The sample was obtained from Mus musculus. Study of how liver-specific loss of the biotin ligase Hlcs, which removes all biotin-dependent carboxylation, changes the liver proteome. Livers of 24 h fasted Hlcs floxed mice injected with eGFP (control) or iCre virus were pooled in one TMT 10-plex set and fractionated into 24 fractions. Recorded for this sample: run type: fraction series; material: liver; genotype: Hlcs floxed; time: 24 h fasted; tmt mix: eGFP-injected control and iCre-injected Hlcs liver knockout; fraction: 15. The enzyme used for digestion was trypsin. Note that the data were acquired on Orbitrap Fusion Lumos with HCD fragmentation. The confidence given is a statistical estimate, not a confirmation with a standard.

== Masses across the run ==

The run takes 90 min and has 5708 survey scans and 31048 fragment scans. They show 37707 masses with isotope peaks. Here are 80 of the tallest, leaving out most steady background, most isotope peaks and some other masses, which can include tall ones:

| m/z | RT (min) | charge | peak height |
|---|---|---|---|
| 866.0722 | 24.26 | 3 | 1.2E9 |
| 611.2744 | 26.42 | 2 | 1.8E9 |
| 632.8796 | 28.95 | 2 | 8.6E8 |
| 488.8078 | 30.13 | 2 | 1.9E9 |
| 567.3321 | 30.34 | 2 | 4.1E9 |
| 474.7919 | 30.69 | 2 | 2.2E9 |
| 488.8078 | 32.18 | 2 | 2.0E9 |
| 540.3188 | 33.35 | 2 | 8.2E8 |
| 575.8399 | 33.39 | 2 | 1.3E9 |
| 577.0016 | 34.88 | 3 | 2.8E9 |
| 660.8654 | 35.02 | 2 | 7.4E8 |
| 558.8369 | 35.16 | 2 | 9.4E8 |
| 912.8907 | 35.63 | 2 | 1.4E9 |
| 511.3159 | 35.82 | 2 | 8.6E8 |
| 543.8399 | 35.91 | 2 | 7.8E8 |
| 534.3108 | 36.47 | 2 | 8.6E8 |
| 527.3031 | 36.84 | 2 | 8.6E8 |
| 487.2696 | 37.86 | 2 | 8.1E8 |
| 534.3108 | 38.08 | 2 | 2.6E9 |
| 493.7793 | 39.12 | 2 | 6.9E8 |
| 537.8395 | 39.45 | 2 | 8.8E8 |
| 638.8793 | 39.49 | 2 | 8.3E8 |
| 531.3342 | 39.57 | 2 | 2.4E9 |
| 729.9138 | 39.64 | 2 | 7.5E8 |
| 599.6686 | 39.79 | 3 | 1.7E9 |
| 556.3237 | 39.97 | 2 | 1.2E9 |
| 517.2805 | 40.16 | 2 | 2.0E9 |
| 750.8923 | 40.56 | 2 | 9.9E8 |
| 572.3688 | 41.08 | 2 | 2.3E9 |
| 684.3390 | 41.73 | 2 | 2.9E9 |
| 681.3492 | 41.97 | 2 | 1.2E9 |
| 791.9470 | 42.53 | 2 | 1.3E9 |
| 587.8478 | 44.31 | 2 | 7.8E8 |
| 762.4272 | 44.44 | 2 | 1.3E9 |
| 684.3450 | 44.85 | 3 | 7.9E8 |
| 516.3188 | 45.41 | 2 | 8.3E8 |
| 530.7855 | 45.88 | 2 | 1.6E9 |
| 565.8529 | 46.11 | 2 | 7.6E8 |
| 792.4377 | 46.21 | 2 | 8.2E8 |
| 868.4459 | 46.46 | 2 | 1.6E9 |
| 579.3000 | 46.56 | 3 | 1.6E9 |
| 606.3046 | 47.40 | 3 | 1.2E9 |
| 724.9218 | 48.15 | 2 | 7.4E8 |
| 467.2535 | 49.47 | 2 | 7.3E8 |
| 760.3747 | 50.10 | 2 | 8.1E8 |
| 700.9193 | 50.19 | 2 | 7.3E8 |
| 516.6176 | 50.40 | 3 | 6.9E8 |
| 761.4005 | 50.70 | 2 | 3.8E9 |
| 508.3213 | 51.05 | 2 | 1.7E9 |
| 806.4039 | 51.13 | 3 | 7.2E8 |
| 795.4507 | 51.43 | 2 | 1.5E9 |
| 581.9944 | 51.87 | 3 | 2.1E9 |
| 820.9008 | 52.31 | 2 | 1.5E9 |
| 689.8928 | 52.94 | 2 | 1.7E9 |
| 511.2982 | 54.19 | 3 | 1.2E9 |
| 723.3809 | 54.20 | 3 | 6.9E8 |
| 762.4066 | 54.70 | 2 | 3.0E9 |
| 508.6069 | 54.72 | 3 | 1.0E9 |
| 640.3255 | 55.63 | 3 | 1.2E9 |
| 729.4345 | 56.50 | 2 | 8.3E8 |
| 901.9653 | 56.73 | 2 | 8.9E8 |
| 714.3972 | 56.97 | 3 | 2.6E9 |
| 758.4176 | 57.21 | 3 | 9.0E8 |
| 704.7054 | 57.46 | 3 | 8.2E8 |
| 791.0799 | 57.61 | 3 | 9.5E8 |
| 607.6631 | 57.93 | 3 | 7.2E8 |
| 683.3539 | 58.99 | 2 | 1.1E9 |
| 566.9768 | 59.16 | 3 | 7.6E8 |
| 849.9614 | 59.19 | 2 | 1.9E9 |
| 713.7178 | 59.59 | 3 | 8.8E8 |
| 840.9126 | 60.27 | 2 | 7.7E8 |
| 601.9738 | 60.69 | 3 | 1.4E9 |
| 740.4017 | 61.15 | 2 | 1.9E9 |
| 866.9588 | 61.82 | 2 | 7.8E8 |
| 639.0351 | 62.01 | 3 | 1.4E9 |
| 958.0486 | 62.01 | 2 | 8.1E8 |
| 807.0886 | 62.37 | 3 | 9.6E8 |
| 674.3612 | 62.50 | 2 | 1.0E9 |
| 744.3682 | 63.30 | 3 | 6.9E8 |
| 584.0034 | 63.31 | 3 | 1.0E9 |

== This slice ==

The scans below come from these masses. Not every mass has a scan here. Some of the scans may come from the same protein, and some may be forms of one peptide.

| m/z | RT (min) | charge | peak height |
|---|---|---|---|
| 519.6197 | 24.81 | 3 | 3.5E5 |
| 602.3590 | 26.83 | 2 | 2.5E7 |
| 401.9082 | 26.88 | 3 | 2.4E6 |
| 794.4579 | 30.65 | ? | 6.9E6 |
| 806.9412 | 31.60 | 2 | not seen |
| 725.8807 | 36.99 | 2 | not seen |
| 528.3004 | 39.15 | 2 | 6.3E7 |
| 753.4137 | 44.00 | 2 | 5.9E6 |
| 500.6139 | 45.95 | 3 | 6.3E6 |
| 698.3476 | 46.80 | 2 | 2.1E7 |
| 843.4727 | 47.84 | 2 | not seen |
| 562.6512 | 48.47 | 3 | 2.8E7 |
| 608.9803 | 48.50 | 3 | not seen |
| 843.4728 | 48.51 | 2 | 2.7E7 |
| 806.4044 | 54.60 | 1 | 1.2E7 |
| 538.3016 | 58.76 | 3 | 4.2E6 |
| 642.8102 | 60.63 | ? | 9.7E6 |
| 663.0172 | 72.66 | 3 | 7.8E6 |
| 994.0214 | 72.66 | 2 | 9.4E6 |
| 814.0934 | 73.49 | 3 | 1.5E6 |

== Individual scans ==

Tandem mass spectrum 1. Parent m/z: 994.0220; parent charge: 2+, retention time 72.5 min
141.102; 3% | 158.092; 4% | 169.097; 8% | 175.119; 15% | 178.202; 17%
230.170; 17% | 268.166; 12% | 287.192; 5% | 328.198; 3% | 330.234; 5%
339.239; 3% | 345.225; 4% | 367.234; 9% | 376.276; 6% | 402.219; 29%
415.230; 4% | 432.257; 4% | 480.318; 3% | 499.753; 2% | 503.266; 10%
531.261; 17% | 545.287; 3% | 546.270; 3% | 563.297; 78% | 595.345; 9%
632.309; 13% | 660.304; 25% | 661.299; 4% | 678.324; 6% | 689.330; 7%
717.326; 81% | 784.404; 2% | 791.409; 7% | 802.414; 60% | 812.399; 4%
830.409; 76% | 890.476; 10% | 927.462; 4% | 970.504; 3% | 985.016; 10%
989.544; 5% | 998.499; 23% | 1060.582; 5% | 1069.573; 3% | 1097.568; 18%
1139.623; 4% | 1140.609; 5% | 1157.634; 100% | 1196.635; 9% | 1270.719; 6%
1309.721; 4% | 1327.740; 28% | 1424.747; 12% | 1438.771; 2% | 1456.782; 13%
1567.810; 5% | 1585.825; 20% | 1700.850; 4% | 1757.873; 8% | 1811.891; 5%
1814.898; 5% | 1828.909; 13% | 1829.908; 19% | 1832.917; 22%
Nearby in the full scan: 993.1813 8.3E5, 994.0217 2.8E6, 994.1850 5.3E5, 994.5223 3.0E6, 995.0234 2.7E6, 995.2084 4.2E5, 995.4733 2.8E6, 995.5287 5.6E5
Proposed peptide: (tmt)-GDEEGIPAVVIDMSGLR
Confidence in the match: 0.99
From: Plastin-2 (Lcp1, Q61233)
Fragment annotation: {"141.102": "PA-CO internal", "158.092": "y1-NH3", "169.097": "PA internal", "175.119": "y1", "230.170": "whole tag", "268.166": "GIP internal", "287.192": "b1", "328.198": "y3-NH3", "345.225": "y3", "367.234": "PAVV internal", "402.219": "b2", "415.230": "y4-NH3", "432.257": "y4", "480.318": "PAVVI internal", "503.266": "a3", "531.261": "b3", "545.287": "y5-H2O", "546.270": "y5-NH3", "563.297": "y5", "595.345": "PAVVID internal", "632.309": "a4", "660.304": "b4", "661.299": "y6-NH3", "678.324": "y6", "689.330": "a5", "717.326": "b5", "784.404": "y15-H2O 2+", "791.409": "y7", "802.414": "a6", "812.399": "b6-H2O", "830.409": "b6", "890.476": "y8", "927.462": "b7", "970.504": "a8", "985.016": "p-H2O 2+", "989.544": "y9", "998.499": "b8", "1060.582": "y10", "1069.573": "a9", "1097.568": "b9", "1139.623": "y11-H2O", "1140.609": "y11-NH3", "1157.634": "y11", "1196.635": "b10", "1270.719": "y12", "1309.721": "b11", "1327.740": "y13", "1424.747": "b12", "1438.771": "y14-H2O", "1456.782": "y14", "1567.810": "y15-H2O", "1585.825": "y15", "1700.850": "y16"}

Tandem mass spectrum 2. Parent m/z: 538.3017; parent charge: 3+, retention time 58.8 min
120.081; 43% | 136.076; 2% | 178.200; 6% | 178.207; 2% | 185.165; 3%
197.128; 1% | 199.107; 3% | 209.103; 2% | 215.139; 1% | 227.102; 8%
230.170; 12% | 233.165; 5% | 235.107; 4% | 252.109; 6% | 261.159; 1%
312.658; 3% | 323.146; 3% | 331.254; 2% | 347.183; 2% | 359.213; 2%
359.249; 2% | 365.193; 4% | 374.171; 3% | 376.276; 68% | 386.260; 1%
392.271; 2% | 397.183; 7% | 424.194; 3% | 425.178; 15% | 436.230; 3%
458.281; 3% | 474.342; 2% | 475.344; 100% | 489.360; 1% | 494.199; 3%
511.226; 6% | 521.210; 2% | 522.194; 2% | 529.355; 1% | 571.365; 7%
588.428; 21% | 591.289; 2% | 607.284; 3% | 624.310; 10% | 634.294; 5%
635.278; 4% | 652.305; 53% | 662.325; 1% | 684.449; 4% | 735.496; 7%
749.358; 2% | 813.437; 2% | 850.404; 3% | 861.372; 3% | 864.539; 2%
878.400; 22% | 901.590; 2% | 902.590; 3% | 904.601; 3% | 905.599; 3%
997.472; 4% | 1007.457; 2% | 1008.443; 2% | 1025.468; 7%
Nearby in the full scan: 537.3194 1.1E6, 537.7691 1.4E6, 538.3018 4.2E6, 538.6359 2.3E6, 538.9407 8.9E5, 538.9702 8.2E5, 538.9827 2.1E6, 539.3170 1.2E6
Proposed peptide: DTAHNLPEFIVK(tmt)
Confidence in the match: 0.99
From: Plexin-B2 (Plxnb2, B2RXS4)
Fragment annotation: {"120.081": "Imm-F", "199.107": "PE-CO internal", "209.103": "AH internal", "227.102": "PE internal", "230.170": "whole tag", "233.165": "FI-CO internal", "252.109": "HN internal", "261.159": "FI internal", "323.146": "AHN internal", "359.249": "y1-NH3", "365.193": "HNL internal", "374.171": "PEF internal", "376.276": "y1", "397.183": "a4", "424.194": "TAHN internal", "425.178": "b4", "436.230": "AHNL internal", "475.344": "y2", "521.210": "b5-H2O", "522.194": "b5-NH3", "588.428": "y3", "624.310": "a6", "634.294": "b6-H2O", "635.278": "b6-NH3", "652.305": "b6", "735.496": "y4", "749.358": "b7", "850.404": "a8", "861.372": "b8-NH3", "864.539": "y5", "878.400": "b8", "997.472": "a9", "1007.457": "b9-H2O", "1008.443": "b9-NH3", "1025.468": "b9"}

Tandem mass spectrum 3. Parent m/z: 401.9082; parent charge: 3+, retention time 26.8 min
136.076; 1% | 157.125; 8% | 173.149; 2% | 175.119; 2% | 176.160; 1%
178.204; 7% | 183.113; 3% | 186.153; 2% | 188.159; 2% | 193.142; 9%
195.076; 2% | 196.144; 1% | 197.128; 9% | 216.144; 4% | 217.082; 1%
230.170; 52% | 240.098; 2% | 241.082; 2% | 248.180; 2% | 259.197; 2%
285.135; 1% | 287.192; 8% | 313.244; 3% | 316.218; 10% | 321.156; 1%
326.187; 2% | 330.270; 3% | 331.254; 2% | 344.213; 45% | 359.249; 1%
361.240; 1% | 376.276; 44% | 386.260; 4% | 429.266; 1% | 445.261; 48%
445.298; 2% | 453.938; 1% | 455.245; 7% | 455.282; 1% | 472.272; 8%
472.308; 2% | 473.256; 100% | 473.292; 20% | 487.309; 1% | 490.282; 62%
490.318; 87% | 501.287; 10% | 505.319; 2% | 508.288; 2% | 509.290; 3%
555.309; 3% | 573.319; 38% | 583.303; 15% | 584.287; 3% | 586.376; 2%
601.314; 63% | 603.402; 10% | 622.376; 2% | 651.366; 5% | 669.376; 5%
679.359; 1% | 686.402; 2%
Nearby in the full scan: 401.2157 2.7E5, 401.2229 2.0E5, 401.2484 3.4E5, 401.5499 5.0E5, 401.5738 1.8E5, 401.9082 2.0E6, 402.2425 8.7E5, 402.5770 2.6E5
Proposed peptide: (tmt)-GGEQINK(tmt)
Confidence in the match: 0.98
From: Far upstream element-binding protein 2 (Khsrp, Q3U0V1)
Fragment annotation: {"230.170": "whole tag", "259.197": "a1", "287.192": "b1", "316.218": "a2", "344.213": "b2", "359.249": "y1-NH3", "376.276": "y1", "445.261": "a3", "455.245": "b3-H2O", "472.308": "y2-H2O", "473.256": "b3", "473.292": "y2-NH3", "490.318": "y2", "573.319": "a4", "583.303": "b4-H2O", "584.287": "b4-NH3", "586.376": "y3-NH3", "601.314": "b4", "603.402": "y3"}

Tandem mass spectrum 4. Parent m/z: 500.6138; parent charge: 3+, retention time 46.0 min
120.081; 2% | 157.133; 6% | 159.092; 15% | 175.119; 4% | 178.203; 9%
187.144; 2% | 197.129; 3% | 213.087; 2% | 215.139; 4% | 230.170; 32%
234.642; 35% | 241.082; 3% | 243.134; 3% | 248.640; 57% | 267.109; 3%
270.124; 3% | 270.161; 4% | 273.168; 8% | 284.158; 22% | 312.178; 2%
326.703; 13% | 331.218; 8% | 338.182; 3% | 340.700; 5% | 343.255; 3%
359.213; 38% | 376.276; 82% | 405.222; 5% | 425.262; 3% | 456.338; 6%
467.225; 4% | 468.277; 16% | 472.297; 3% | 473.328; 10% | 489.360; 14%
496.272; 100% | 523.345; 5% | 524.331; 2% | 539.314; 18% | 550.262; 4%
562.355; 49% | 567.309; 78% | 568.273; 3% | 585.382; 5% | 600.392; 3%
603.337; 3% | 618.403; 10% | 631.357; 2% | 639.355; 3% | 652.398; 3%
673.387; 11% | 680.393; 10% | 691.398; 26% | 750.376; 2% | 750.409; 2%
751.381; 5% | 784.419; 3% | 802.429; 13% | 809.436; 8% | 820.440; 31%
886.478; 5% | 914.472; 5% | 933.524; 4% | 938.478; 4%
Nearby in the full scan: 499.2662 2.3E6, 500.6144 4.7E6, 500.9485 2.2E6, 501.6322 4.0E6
Proposed peptide: (tmt)-EHAIEEWK(tmt)
Confidence in the match: 0.99
From: Mitogen-activated protein kinase 9 (Mapk9, Q9WTU6)
Fragment annotation: {"159.092": "Imm-W", "215.139": "IE-CO internal", "230.170": "whole tag", "243.134": "IE internal", "248.640": "b2 2+", "273.168": "y2-NH3 2+", "284.158": "b3 2+", "331.218": "a1", "340.700": "b4 2+", "359.213": "b1", "376.276": "y1", "405.222": "b5 2+", "468.277": "a2", "496.272": "b2", "539.314": "a3", "562.355": "y2", "567.309": "b3", "652.398": "a4", "673.387": "y3-H2O", "680.393": "b4", "691.398": "y3", "802.429": "y4-H2O", "809.436": "b5", "820.440": "y4", "933.524": "y5", "938.478": "b6"}

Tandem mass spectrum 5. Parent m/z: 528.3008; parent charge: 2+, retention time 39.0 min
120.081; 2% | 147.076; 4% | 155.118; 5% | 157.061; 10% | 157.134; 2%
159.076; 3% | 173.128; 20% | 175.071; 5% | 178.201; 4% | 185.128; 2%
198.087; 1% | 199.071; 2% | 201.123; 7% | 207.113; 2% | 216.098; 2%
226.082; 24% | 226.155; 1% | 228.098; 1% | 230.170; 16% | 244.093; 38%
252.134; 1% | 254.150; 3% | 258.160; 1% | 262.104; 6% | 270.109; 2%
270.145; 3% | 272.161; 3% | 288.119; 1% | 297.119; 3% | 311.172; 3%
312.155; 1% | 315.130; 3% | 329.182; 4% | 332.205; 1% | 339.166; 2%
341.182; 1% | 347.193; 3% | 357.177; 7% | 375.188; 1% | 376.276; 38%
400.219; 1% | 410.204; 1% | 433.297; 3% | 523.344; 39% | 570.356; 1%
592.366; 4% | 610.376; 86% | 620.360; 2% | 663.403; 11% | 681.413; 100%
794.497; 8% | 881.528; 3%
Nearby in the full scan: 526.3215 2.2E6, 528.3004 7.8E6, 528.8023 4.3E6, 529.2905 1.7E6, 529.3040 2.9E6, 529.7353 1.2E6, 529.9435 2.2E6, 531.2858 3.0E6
Proposed peptide: SSSIASFK(tmt)
Confidence in the match: 0.99
From: Plastin-2 (Lcp1, Q61233)
Fragment annotation: {"120.081": "Imm-F", "147.076": "a2", "157.061": "b2-H2O", "157.134": "IA-CO internal", "159.076": "AS internal", "173.128": "SI-CO internal", "175.071": "b2", "185.128": "IA internal", "201.123": "SI internal", "230.170": "whole tag", "244.093": "b3-H2O", "254.150": "SIA-H2O internal", "262.104": "b3", "272.161": "SIA internal", "332.205": "y4-H2O 2+", "347.193": "a4", "357.177": "b4-H2O", "375.188": "b4", "376.276": "y1", "523.344": "y2", "592.366": "y3-H2O", "610.376": "y3", "663.403": "y4-H2O", "681.413": "y4", "794.497": "y5", "881.528": "y6"}

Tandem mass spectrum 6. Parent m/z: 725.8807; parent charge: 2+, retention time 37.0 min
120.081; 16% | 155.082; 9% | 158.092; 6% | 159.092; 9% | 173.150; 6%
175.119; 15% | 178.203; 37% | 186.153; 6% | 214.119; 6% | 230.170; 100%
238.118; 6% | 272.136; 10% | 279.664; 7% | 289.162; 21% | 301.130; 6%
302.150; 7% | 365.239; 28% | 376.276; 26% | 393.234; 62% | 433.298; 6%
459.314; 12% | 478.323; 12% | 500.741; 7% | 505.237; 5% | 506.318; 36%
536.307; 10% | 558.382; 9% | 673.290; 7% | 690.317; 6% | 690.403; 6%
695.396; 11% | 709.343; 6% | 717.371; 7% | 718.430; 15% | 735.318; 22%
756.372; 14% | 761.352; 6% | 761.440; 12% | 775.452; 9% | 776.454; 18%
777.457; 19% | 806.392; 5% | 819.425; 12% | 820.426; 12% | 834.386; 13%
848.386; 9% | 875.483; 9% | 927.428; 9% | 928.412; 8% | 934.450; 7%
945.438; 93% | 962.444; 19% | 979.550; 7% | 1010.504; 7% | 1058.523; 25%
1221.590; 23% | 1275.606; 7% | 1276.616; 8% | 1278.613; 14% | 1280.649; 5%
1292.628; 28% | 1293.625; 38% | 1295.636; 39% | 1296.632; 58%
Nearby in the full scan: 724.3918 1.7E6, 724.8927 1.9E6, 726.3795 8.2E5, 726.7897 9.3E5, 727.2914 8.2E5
Proposed peptide: (tmt)-YLPSANASENR
Confidence in the match: 0.99
From: Rho-associated protein kinase 1 (Rock1, P70335)
Fragment annotation: {"158.092": "y1-NH3", "175.119": "y1", "230.170": "whole tag", "272.136": "y2-NH3", "289.162": "y2", "365.239": "a1", "393.234": "b1", "478.323": "a2", "505.237": "y4", "506.318": "b2", "673.290": "y6-NH3", "690.317": "y6", "690.403": "b4", "717.371": "p-NH3 2+", "761.352": "y7", "761.440": "b5", "848.386": "y8", "875.483": "b6", "927.428": "y9-H2O", "928.412": "y9-NH3", "945.438": "y9", "1058.523": "y10"}

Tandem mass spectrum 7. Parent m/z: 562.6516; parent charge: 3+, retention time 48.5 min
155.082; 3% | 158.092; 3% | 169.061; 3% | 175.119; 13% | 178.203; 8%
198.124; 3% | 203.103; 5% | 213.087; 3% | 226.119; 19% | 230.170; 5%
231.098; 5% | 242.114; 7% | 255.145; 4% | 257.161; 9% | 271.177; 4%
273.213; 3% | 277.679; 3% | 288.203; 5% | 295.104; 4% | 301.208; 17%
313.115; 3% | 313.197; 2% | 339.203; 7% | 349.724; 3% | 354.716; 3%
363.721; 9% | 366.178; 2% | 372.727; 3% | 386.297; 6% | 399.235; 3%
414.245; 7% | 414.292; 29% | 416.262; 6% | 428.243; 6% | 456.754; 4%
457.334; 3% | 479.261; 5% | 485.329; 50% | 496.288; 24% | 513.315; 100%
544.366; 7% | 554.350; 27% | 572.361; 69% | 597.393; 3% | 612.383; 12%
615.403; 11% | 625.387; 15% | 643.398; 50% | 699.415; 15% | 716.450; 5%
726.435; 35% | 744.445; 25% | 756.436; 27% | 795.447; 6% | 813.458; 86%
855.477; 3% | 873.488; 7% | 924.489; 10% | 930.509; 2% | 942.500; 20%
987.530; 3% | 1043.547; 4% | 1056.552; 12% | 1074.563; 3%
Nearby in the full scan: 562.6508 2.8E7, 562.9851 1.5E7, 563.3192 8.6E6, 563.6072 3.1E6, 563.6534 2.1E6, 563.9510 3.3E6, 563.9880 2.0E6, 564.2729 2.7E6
Proposed peptide: (tmt)-AIASATEGGSVPQIR
Confidence in the match: 0.99
From: Apoptosis-inducing factor 1, mitochondrial (Aifm1, Q9Z0X1)
Fragment annotation: {"158.092": "y1-NH3", "175.119": "y1", "198.124": "PQ-CO internal", "203.103": "TE-CO internal", "213.087": "TE-H2O internal", "226.119": "PQ internal", "230.170": "whole tag", "231.098": "TE internal", "257.161": "y4 2+", "271.177": "y2-NH3", "273.213": "a1", "288.203": "y2", "301.208": "b1", "339.203": "PQI internal", "386.297": "a2", "399.235": "y3-NH3", "414.292": "b2", "416.262": "y3", "457.334": "a3", "485.329": "b3", "496.288": "y4-NH3", "513.315": "y4", "544.366": "a4", "554.350": "b4-H2O", "572.361": "b4", "612.383": "y5", "615.403": "a5", "625.387": "b5-H2O", "643.398": "b5", "699.415": "y6", "716.450": "a6", "726.435": "b6-H2O", "744.445": "b6", "756.436": "y7", "795.447": "y8-H2O", "813.458": "y8", "855.477": "b7-H2O", "873.488": "b7", "924.489": "y9-H2O", "930.509": "b8", "942.500": "y9", "987.530": "b9", "1043.547": "y10", "1056.552": "b10-H2O", "1074.563": "b10"}

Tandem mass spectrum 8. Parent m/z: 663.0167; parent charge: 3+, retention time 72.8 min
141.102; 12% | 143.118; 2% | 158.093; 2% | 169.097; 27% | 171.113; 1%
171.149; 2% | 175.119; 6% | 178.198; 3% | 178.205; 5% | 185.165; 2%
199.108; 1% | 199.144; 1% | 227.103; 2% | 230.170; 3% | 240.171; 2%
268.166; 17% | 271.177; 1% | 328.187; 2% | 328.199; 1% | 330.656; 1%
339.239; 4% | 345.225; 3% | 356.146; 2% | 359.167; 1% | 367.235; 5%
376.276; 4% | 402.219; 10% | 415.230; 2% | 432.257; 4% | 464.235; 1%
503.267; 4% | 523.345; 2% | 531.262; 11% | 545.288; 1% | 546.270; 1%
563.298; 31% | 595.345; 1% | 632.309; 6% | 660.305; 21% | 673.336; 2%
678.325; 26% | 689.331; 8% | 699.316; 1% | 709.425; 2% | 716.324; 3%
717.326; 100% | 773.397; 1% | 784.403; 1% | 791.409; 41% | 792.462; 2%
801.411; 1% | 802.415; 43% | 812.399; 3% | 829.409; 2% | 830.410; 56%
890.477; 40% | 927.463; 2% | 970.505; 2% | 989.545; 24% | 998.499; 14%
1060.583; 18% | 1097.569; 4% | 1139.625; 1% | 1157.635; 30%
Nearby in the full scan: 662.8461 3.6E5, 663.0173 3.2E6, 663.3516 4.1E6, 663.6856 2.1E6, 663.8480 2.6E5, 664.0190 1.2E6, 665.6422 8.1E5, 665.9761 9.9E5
The same neutral mass as scan 1, in a different charge state and at about the same time. Recurring here: that scan's y4, y5, y6, y7, y8, y9, y10 and y11.
Proposed peptide: (tmt)-GDEEGIPAVVIDMSGLR
Confidence in the match: 0.99
From: Plastin-2 (Lcp1, Q61233)
Fragment annotation: {"141.102": "PA-CO internal", "143.118": "GI-CO internal", "158.093": "y1-NH3", "169.097": "PA internal", "171.113": "GI internal", "171.149": "VV-CO internal", "175.119": "y1", "199.144": "VV internal", "230.170": "whole tag", "268.166": "GIP internal", "271.177": "y2-NH3", "328.187": "VID internal", "328.199": "y3-NH3", "345.225": "y3", "367.235": "PAVV internal", "402.219": "b2", "415.230": "y4-NH3", "432.257": "y4", "503.267": "a3", "531.262": "b3", "545.288": "y5-H2O", "546.270": "y5-NH3", "563.298": "y5", "595.345": "PAVVID internal", "632.309": "a4", "660.305": "b4", "678.325": "y6", "689.331": "a5", "699.316": "b5-H2O", "717.326": "b5", "773.397": "y7-H2O", "791.409": "y7", "802.415": "a6", "812.399": "b6-H2O", "830.410": "b6", "890.477": "y8", "927.463": "b7", "970.505": "a8", "989.545": "y9", "998.499": "b8", "1060.583": "y10", "1097.569": "b9", "1139.625": "y11-H2O", "1157.635": "y11"}

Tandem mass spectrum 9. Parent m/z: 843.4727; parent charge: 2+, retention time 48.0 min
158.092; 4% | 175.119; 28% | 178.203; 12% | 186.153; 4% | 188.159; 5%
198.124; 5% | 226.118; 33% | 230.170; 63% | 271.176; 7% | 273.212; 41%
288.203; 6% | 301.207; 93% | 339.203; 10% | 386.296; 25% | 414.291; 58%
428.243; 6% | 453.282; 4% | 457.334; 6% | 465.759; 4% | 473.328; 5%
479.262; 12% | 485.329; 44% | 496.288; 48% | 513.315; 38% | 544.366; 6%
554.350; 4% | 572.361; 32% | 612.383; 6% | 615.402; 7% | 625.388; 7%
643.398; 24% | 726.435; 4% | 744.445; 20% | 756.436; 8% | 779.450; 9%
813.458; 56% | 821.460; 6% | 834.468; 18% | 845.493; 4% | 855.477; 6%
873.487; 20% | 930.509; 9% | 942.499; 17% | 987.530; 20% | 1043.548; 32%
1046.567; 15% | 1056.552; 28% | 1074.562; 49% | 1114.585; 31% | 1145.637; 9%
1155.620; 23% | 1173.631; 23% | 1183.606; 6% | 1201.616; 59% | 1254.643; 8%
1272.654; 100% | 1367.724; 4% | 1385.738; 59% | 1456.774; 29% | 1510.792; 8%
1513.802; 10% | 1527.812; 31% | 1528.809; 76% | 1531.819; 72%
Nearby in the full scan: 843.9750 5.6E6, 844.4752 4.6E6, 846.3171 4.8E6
The same neutral mass as scan 7, in a different charge state and at about the same time. The peaks in common include that scan's y1, y2, y4, y5, y7, y8, y9 and y10.
Proposed peptide: (tmt)-AIASATEGGSVPQIR
Confidence in the match: 0.99
From: Apoptosis-inducing factor 1, mitochondrial (Aifm1, Q9Z0X1)
Fragment annotation: {"158.092": "y1-NH3", "175.119": "y1", "198.124": "PQ-CO internal", "226.118": "PQ internal", "230.170": "whole tag", "271.176": "y2-NH3", "273.212": "a1", "288.203": "y2", "301.207": "b1", "339.203": "PQI internal", "386.296": "a2", "414.291": "b2", "457.334": "a3", "485.329": "b3", "496.288": "y4-NH3", "513.315": "y4", "544.366": "a4", "554.350": "b4-H2O", "572.361": "b4", "612.383": "y5", "615.402": "a5", "625.388": "b5-H2O", "643.398": "b5", "726.435": "b6-H2O", "744.445": "b6", "756.436": "y7", "813.458": "y8", "834.468": "p-H2O 2+", "845.493": "a7", "855.477": "b7-H2O", "873.487": "b7", "930.509": "b8", "942.499": "y9", "987.530": "b9", "1043.548": "y10", "1046.567": "a10", "1056.552": "b10-H2O", "1074.562": "b10", "1114.585": "y11", "1145.637": "a11", "1155.620": "b11-H2O", "1173.631": "b11", "1183.606": "y12-H2O", "1201.616": "y12", "1254.643": "y13-H2O", "1272.654": "y13", "1367.724": "y14-H2O", "1385.738": "y14"}

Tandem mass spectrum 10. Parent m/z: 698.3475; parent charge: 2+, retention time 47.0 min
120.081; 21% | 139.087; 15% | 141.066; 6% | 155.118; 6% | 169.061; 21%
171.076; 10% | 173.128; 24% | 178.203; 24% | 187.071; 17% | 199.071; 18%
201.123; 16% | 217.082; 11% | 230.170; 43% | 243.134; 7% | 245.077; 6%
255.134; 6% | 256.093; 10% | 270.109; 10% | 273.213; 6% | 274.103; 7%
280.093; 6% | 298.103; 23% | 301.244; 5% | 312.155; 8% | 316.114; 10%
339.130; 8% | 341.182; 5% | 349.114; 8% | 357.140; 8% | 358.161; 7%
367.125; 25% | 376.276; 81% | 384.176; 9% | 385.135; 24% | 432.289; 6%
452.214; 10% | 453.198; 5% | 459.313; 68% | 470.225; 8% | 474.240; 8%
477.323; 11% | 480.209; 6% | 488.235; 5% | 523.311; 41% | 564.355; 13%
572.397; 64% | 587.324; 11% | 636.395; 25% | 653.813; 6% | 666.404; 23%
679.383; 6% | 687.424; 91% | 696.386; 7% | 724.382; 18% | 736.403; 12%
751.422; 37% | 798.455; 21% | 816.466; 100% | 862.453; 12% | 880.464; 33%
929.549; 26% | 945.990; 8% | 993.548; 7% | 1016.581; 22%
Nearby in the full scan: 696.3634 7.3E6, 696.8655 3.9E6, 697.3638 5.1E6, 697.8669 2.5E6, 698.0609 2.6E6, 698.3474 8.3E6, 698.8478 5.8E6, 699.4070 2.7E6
Proposed peptide: EGESLEDLM(ox)K(tmt)
Confidence in the match: 0.99
From: Plastin-2 (Lcp1, Q61233)
Fragment annotation: {"169.061": "b2-H2O", "187.071": "b2", "230.170": "whole tag", "256.093": "GES-H2O internal", "274.103": "GES internal", "298.103": "b3-H2O", "316.114": "b3", "358.161": "LED internal", "376.276": "y1", "385.135": "b4-H2O", "459.313": "y2-CH4SO", "523.311": "y2", "572.397": "y3-CH4SO", "636.395": "y3", "687.424": "y4-CH4SO", "751.422": "y4", "816.466": "y5-CH4SO", "862.453": "y5-H2O", "880.464": "y5", "929.549": "y6-CH4SO", "993.548": "y6", "1016.581": "y7-CH4SO"}

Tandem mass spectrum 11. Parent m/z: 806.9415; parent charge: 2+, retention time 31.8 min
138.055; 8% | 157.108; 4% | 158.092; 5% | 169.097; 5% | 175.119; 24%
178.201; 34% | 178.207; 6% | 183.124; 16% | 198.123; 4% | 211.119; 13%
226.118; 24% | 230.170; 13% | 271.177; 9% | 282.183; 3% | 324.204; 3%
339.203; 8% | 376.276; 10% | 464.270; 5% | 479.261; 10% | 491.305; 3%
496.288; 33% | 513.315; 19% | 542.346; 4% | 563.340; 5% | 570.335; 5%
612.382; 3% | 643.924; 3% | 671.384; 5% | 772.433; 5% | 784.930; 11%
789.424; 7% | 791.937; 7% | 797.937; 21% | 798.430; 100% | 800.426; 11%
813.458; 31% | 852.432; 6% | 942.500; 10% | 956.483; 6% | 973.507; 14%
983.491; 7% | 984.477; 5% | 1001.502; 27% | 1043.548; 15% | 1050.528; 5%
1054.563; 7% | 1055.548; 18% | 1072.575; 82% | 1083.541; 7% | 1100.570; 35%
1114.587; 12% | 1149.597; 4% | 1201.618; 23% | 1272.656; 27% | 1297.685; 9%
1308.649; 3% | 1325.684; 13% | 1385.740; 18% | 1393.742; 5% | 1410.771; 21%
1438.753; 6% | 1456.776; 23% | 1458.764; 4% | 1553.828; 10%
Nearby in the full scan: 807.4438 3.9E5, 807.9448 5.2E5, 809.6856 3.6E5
Against scan 9, this peptide measures about 73.06 Da lighter. Recurring here: that scan's y5, y8, y9, y10, y11, y12, y13 and y14. Shifted by that mass: that scan's b5 to 570.335 (b6 here), b6 to 671.384 (b7 here), b7 to 800.426 (b8 here), b10 to 1001.502 (b11 here), b11 to 1100.570 (b12 here).
Proposed peptide: RAIASATEGGSVPQIR
Confidence in the match: 0.99
From: Apoptosis-inducing factor 1, mitochondrial (Aifm1, Q9Z0X1)
Fragment annotation: {"157.108": "y1-H2O", "158.092": "y1-NH3", "175.119": "y1", "198.123": "PQ-CO internal", "211.119": "b2-NH3", "226.118": "PQ internal", "271.177": "y2-NH3", "324.204": "b3-NH3", "339.203": "PQI internal", "496.288": "y4-NH3", "513.315": "y4", "570.335": "b6", "612.382": "y5", "671.384": "b7", "772.433": "a8", "797.937": "p-H2O 2+", "798.430": "p-NH3 2+", "800.426": "b8", "813.458": "y8", "942.500": "y9", "973.507": "a11", "983.491": "b11-H2O", "984.477": "b11-NH3", "1001.502": "b11", "1043.548": "y10", "1072.575": "a12", "1083.541": "b12-NH3", "1100.570": "b12", "1114.587": "y11", "1201.618": "y12", "1272.656": "y13", "1297.685": "a14", "1308.649": "b14-NH3", "1325.684": "b14", "1385.740": "y14", "1456.776": "y15"}

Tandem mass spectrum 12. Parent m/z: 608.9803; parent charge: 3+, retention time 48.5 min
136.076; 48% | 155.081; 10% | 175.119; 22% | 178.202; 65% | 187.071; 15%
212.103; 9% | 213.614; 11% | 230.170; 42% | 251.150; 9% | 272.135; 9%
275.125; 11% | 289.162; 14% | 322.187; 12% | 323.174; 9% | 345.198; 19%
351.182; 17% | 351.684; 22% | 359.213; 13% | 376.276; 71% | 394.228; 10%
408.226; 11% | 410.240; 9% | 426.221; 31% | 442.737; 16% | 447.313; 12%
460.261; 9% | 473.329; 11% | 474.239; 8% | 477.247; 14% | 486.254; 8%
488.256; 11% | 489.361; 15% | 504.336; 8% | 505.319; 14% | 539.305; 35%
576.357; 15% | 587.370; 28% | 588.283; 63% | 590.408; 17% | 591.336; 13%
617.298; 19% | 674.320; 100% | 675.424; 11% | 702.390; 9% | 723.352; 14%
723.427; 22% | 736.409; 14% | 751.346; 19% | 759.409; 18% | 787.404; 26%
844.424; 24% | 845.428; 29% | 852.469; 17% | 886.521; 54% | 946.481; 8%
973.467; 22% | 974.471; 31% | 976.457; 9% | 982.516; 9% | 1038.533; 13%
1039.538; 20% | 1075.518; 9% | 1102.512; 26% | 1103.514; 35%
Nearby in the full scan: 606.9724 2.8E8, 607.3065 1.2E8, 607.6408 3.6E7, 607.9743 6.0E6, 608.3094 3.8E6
Proposed peptide: (tmt)-EEEGIGEELAIHNR
Confidence in the match: 0.99
From: Craniofacial development protein 1 (Cfdp1, O88271)
Fragment annotation: {"175.119": "y1", "213.614": "y3 2+", "230.170": "whole tag", "272.135": "y2-NH3", "289.162": "y2", "322.187": "AIH internal", "359.213": "b1", "426.221": "y3", "460.261": "a2", "488.256": "b2", "539.305": "y4", "617.298": "b3", "674.320": "b4", "723.427": "y6", "759.409": "a5", "787.404": "b5", "844.424": "b6", "852.469": "y7", "973.467": "b7", "1038.533": "y9", "1102.512": "b8", "1103.514": "b8 isotope"}

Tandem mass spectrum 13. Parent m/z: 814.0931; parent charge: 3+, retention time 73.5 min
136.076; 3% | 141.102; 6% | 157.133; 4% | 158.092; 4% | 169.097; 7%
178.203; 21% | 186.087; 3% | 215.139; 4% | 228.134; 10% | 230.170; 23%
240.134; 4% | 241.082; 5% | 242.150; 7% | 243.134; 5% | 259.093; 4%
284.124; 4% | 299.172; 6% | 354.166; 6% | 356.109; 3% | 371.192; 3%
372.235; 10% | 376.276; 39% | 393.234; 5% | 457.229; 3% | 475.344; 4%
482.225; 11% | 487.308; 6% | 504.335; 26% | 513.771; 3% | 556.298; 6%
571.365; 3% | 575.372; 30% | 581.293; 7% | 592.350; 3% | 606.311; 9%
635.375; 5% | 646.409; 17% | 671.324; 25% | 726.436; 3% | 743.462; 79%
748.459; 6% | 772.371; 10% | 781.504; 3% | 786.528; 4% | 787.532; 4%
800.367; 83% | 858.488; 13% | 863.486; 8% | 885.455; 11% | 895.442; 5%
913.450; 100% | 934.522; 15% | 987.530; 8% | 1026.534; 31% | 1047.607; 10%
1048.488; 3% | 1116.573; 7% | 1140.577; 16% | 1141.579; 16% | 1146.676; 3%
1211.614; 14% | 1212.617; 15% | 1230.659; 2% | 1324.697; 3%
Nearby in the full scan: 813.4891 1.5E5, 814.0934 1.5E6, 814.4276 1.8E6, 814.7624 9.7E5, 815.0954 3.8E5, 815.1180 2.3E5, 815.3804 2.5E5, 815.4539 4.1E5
Proposed peptide: (tmt)-YYDEIINALEEDPAAQK(tmt)
Confidence in the match: 0.99
From: Plexin-B2 (Plxnb2, B2RXS4)
Fragment annotation: {"136.076": "Imm-Y", "141.102": "PA-CO internal", "158.092": "NA-CO internal", "169.097": "PA internal", "186.087": "NA internal", "215.139": "EI-CO internal", "228.134": "IN internal", "230.170": "whole tag", "240.134": "PAA internal", "241.082": "EE-H2O internal", "243.134": "EI internal", "259.093": "EE internal", "284.124": "DPA internal", "299.172": "INA internal", "372.235": "y5 2+", "376.276": "y1", "393.234": "b1", "487.308": "y2-NH3", "504.335": "y2", "556.298": "b2", "575.372": "y3", "646.409": "y4", "671.324": "b3", "726.436": "y5-NH3", "743.462": "y5", "772.371": "a4", "800.367": "b4", "858.488": "y6", "885.455": "a5", "895.442": "b5-H2O", "913.450": "b5", "987.530": "y7", "1026.534": "b6", "1116.573": "y8", "1140.577": "b7", "1141.579": "b7 isotope", "1211.614": "b8", "1212.617": "b8 isotope", "1324.697": "b9"}

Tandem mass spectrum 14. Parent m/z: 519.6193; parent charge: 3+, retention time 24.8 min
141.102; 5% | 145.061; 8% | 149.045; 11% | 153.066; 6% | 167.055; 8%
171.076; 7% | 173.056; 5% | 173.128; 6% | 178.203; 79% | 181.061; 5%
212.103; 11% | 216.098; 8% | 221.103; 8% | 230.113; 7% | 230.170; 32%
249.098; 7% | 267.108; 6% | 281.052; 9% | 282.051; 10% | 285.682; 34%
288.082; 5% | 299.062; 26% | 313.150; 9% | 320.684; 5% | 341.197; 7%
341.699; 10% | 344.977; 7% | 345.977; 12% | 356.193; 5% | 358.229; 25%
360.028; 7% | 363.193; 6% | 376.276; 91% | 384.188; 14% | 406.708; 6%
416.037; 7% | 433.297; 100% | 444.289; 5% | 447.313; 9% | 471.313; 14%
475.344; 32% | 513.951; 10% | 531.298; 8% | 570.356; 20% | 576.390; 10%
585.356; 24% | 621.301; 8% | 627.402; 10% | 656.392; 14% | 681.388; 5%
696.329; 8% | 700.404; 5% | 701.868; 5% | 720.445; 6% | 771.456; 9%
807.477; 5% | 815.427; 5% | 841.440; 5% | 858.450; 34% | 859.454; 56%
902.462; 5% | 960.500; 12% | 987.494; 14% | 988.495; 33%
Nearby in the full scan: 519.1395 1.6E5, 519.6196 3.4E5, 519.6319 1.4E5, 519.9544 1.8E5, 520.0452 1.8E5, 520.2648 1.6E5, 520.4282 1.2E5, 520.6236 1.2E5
Proposed peptide: (tmt)-QLNASDEHGK(tmt)
Confidence in the match: 0.99
From: Molybdenum cofactor sulfurase (Mocos, Q14CH1)
Fragment annotation: {"230.170": "whole tag", "249.098": "EH-H2O internal", "267.108": "EH internal", "285.682": "y3 2+", "341.197": "y4-H2O 2+", "358.229": "b1", "376.276": "y1", "433.297": "y2", "471.313": "b2", "570.356": "y3", "585.356": "b3", "656.392": "b4", "681.388": "y4-H2O", "858.450": "b6", "987.494": "b7"}

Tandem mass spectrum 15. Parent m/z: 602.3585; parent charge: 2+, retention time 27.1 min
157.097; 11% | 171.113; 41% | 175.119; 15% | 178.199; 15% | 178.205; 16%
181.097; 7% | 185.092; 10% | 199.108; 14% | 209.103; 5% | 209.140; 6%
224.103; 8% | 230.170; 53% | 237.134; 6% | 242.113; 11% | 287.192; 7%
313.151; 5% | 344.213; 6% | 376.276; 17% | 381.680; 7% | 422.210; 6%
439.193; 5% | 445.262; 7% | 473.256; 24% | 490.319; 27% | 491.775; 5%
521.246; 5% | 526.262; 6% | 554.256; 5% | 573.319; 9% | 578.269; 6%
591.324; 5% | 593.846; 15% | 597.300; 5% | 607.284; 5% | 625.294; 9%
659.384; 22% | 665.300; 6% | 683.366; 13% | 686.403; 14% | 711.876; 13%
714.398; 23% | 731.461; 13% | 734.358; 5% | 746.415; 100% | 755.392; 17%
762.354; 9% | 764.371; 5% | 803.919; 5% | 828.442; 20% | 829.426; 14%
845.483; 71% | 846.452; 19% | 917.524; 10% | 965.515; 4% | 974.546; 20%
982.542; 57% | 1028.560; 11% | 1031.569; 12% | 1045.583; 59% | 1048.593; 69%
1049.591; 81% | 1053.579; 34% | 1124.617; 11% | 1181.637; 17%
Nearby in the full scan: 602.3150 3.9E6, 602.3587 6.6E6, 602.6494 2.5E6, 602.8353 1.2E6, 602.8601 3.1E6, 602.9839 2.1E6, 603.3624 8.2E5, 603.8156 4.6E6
Same neutral mass as scan 3, at another charge and at about the same time. Recurring here: that scan's b1, b2, b3, y1 and y2.
Proposed peptide: (tmt)-GGEQINK(tmt)
Confidence in the match: 0.90
From: Far upstream element-binding protein 2 (Khsrp, Q3U0V1)
Fragment annotation: {"230.170": "whole tag", "287.192": "b1", "344.213": "b2", "376.276": "y1", "445.262": "a3", "473.256": "b3", "490.319": "y2", "593.846": "p-NH3 2+", "686.403": "a5", "714.398": "b5", "731.461": "y4", "828.442": "b6", "917.524": "y6"}

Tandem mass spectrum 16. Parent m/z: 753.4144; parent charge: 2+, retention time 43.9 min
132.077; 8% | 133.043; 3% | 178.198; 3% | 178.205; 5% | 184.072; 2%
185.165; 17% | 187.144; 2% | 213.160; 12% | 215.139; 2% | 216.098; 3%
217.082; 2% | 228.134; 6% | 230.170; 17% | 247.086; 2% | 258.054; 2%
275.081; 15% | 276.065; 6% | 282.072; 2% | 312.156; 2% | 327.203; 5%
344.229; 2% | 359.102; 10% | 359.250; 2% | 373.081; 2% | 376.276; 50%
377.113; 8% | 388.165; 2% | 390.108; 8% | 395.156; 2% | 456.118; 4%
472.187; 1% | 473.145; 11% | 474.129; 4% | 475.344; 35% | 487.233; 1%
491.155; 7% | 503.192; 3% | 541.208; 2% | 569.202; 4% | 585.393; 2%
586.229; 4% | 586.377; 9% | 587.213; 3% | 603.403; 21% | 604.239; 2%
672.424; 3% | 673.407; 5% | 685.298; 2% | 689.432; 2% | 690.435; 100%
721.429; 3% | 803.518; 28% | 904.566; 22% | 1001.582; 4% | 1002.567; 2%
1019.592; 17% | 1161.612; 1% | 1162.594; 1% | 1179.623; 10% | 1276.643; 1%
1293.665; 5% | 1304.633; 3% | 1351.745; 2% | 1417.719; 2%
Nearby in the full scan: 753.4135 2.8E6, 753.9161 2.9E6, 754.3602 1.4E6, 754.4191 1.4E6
Proposed peptide: VLNC(cam)DTISQVK(tmt)
Confidence in the match: 0.99
From: Plexin-B2 (Plxnb2, B2RXS4)
Fragment annotation: {"133.043": "Imm-C(cam)", "185.165": "a2", "187.144": "TI-CO internal", "213.160": "b2", "215.139": "TI internal", "216.098": "SQ internal", "217.082": "DT internal", "228.134": "LN internal", "230.170": "whole tag", "247.086": "NC(cam)-CO internal", "275.081": "NC(cam) internal", "276.065": "C(cam)D internal", "327.203": "b3", "359.102": "C(cam)DT-H2O internal", "359.250": "y1-NH3", "376.276": "y1", "377.113": "C(cam)DT internal", "388.165": "LNC(cam) internal", "390.108": "NC(cam)D internal", "475.344": "y2", "487.233": "b4", "491.155": "NC(cam)DT internal", "503.192": "LNC(cam)D internal", "585.393": "y3-H2O", "586.377": "y3-NH3", "603.403": "y3", "672.424": "y4-H2O", "673.407": "y4-NH3", "685.298": "b6-H2O", "690.435": "y4", "803.518": "y5", "904.566": "y6", "1001.582": "y7-H2O", "1002.567": "y7-NH3", "1019.592": "y7", "1161.612": "y8-H2O", "1162.594": "y8-NH3", "1179.623": "y8", "1276.643": "y9-NH3", "1293.665": "y9"}

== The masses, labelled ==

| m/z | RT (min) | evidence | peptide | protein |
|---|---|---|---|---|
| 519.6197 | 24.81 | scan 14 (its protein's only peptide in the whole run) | (tmt)-QLNASDEHGK(tmt) | Mocos (rests on one peptide) |
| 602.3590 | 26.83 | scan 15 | (tmt)-GGEQINK(tmt) | Khsrp |
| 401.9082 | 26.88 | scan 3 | (tmt)-GGEQINK(tmt) | Khsrp |
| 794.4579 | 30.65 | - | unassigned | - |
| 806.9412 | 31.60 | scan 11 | RAIASATEGGSVPQIR | Aifm1 |
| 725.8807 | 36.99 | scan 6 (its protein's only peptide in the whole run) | (tmt)-YLPSANASENR | Rock1 (rests on one peptide) |
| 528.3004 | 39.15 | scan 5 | SSSIASFK(tmt) | Lcp1 |
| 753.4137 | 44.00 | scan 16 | VLNC(cam)DTISQVK(tmt) | Plxnb2 |
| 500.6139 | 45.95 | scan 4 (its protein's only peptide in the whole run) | (tmt)-EHAIEEWK(tmt) | Mapk9 (rests on one peptide) |
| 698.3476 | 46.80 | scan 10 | EGESLEDLM(ox)K(tmt) | Lcp1 |
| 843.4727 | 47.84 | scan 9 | (tmt)-AIASATEGGSVPQIR | Aifm1 |
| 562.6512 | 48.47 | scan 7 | (tmt)-AIASATEGGSVPQIR | Aifm1 |
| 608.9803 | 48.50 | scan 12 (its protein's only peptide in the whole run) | (tmt)-EEEGIGEELAIHNR | Cfdp1 (rests on one peptide) |
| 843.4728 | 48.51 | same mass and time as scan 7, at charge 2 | (tmt)-AIASATEGGSVPQIR | Aifm1 |
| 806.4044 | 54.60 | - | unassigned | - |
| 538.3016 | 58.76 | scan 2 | DTAHNLPEFIVK(tmt) | Plxnb2 |
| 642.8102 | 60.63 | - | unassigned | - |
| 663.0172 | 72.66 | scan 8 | (tmt)-GDEEGIPAVVIDMSGLR | Lcp1 |
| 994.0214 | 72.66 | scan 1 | (tmt)-GDEEGIPAVVIDMSGLR | Lcp1 |
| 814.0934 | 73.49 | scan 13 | (tmt)-YYDEIINALEEDPAAQK(tmt) | Plxnb2 |

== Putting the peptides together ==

- Scans 1, 5, 8 and 10: 3 peptides of Plastin-2 (Lcp1, Q61233). These scans cover residues 254-263, 310-326 and 535-542 of its 627 residues.
- Scans 2, 13 and 16: 3 peptides of Plexin-B2 (Plxnb2, B2RXS4). These scans cover residues 1169-1180, 1485-1495 and 1805-1821 of its 1842 residues.
- Scans 7, 9 and 11: 2 peptides of Apoptosis-inducing factor 1, mitochondrial (Aifm1, Q9Z0X1). These scans cover residues 111-126 of its 612 residues.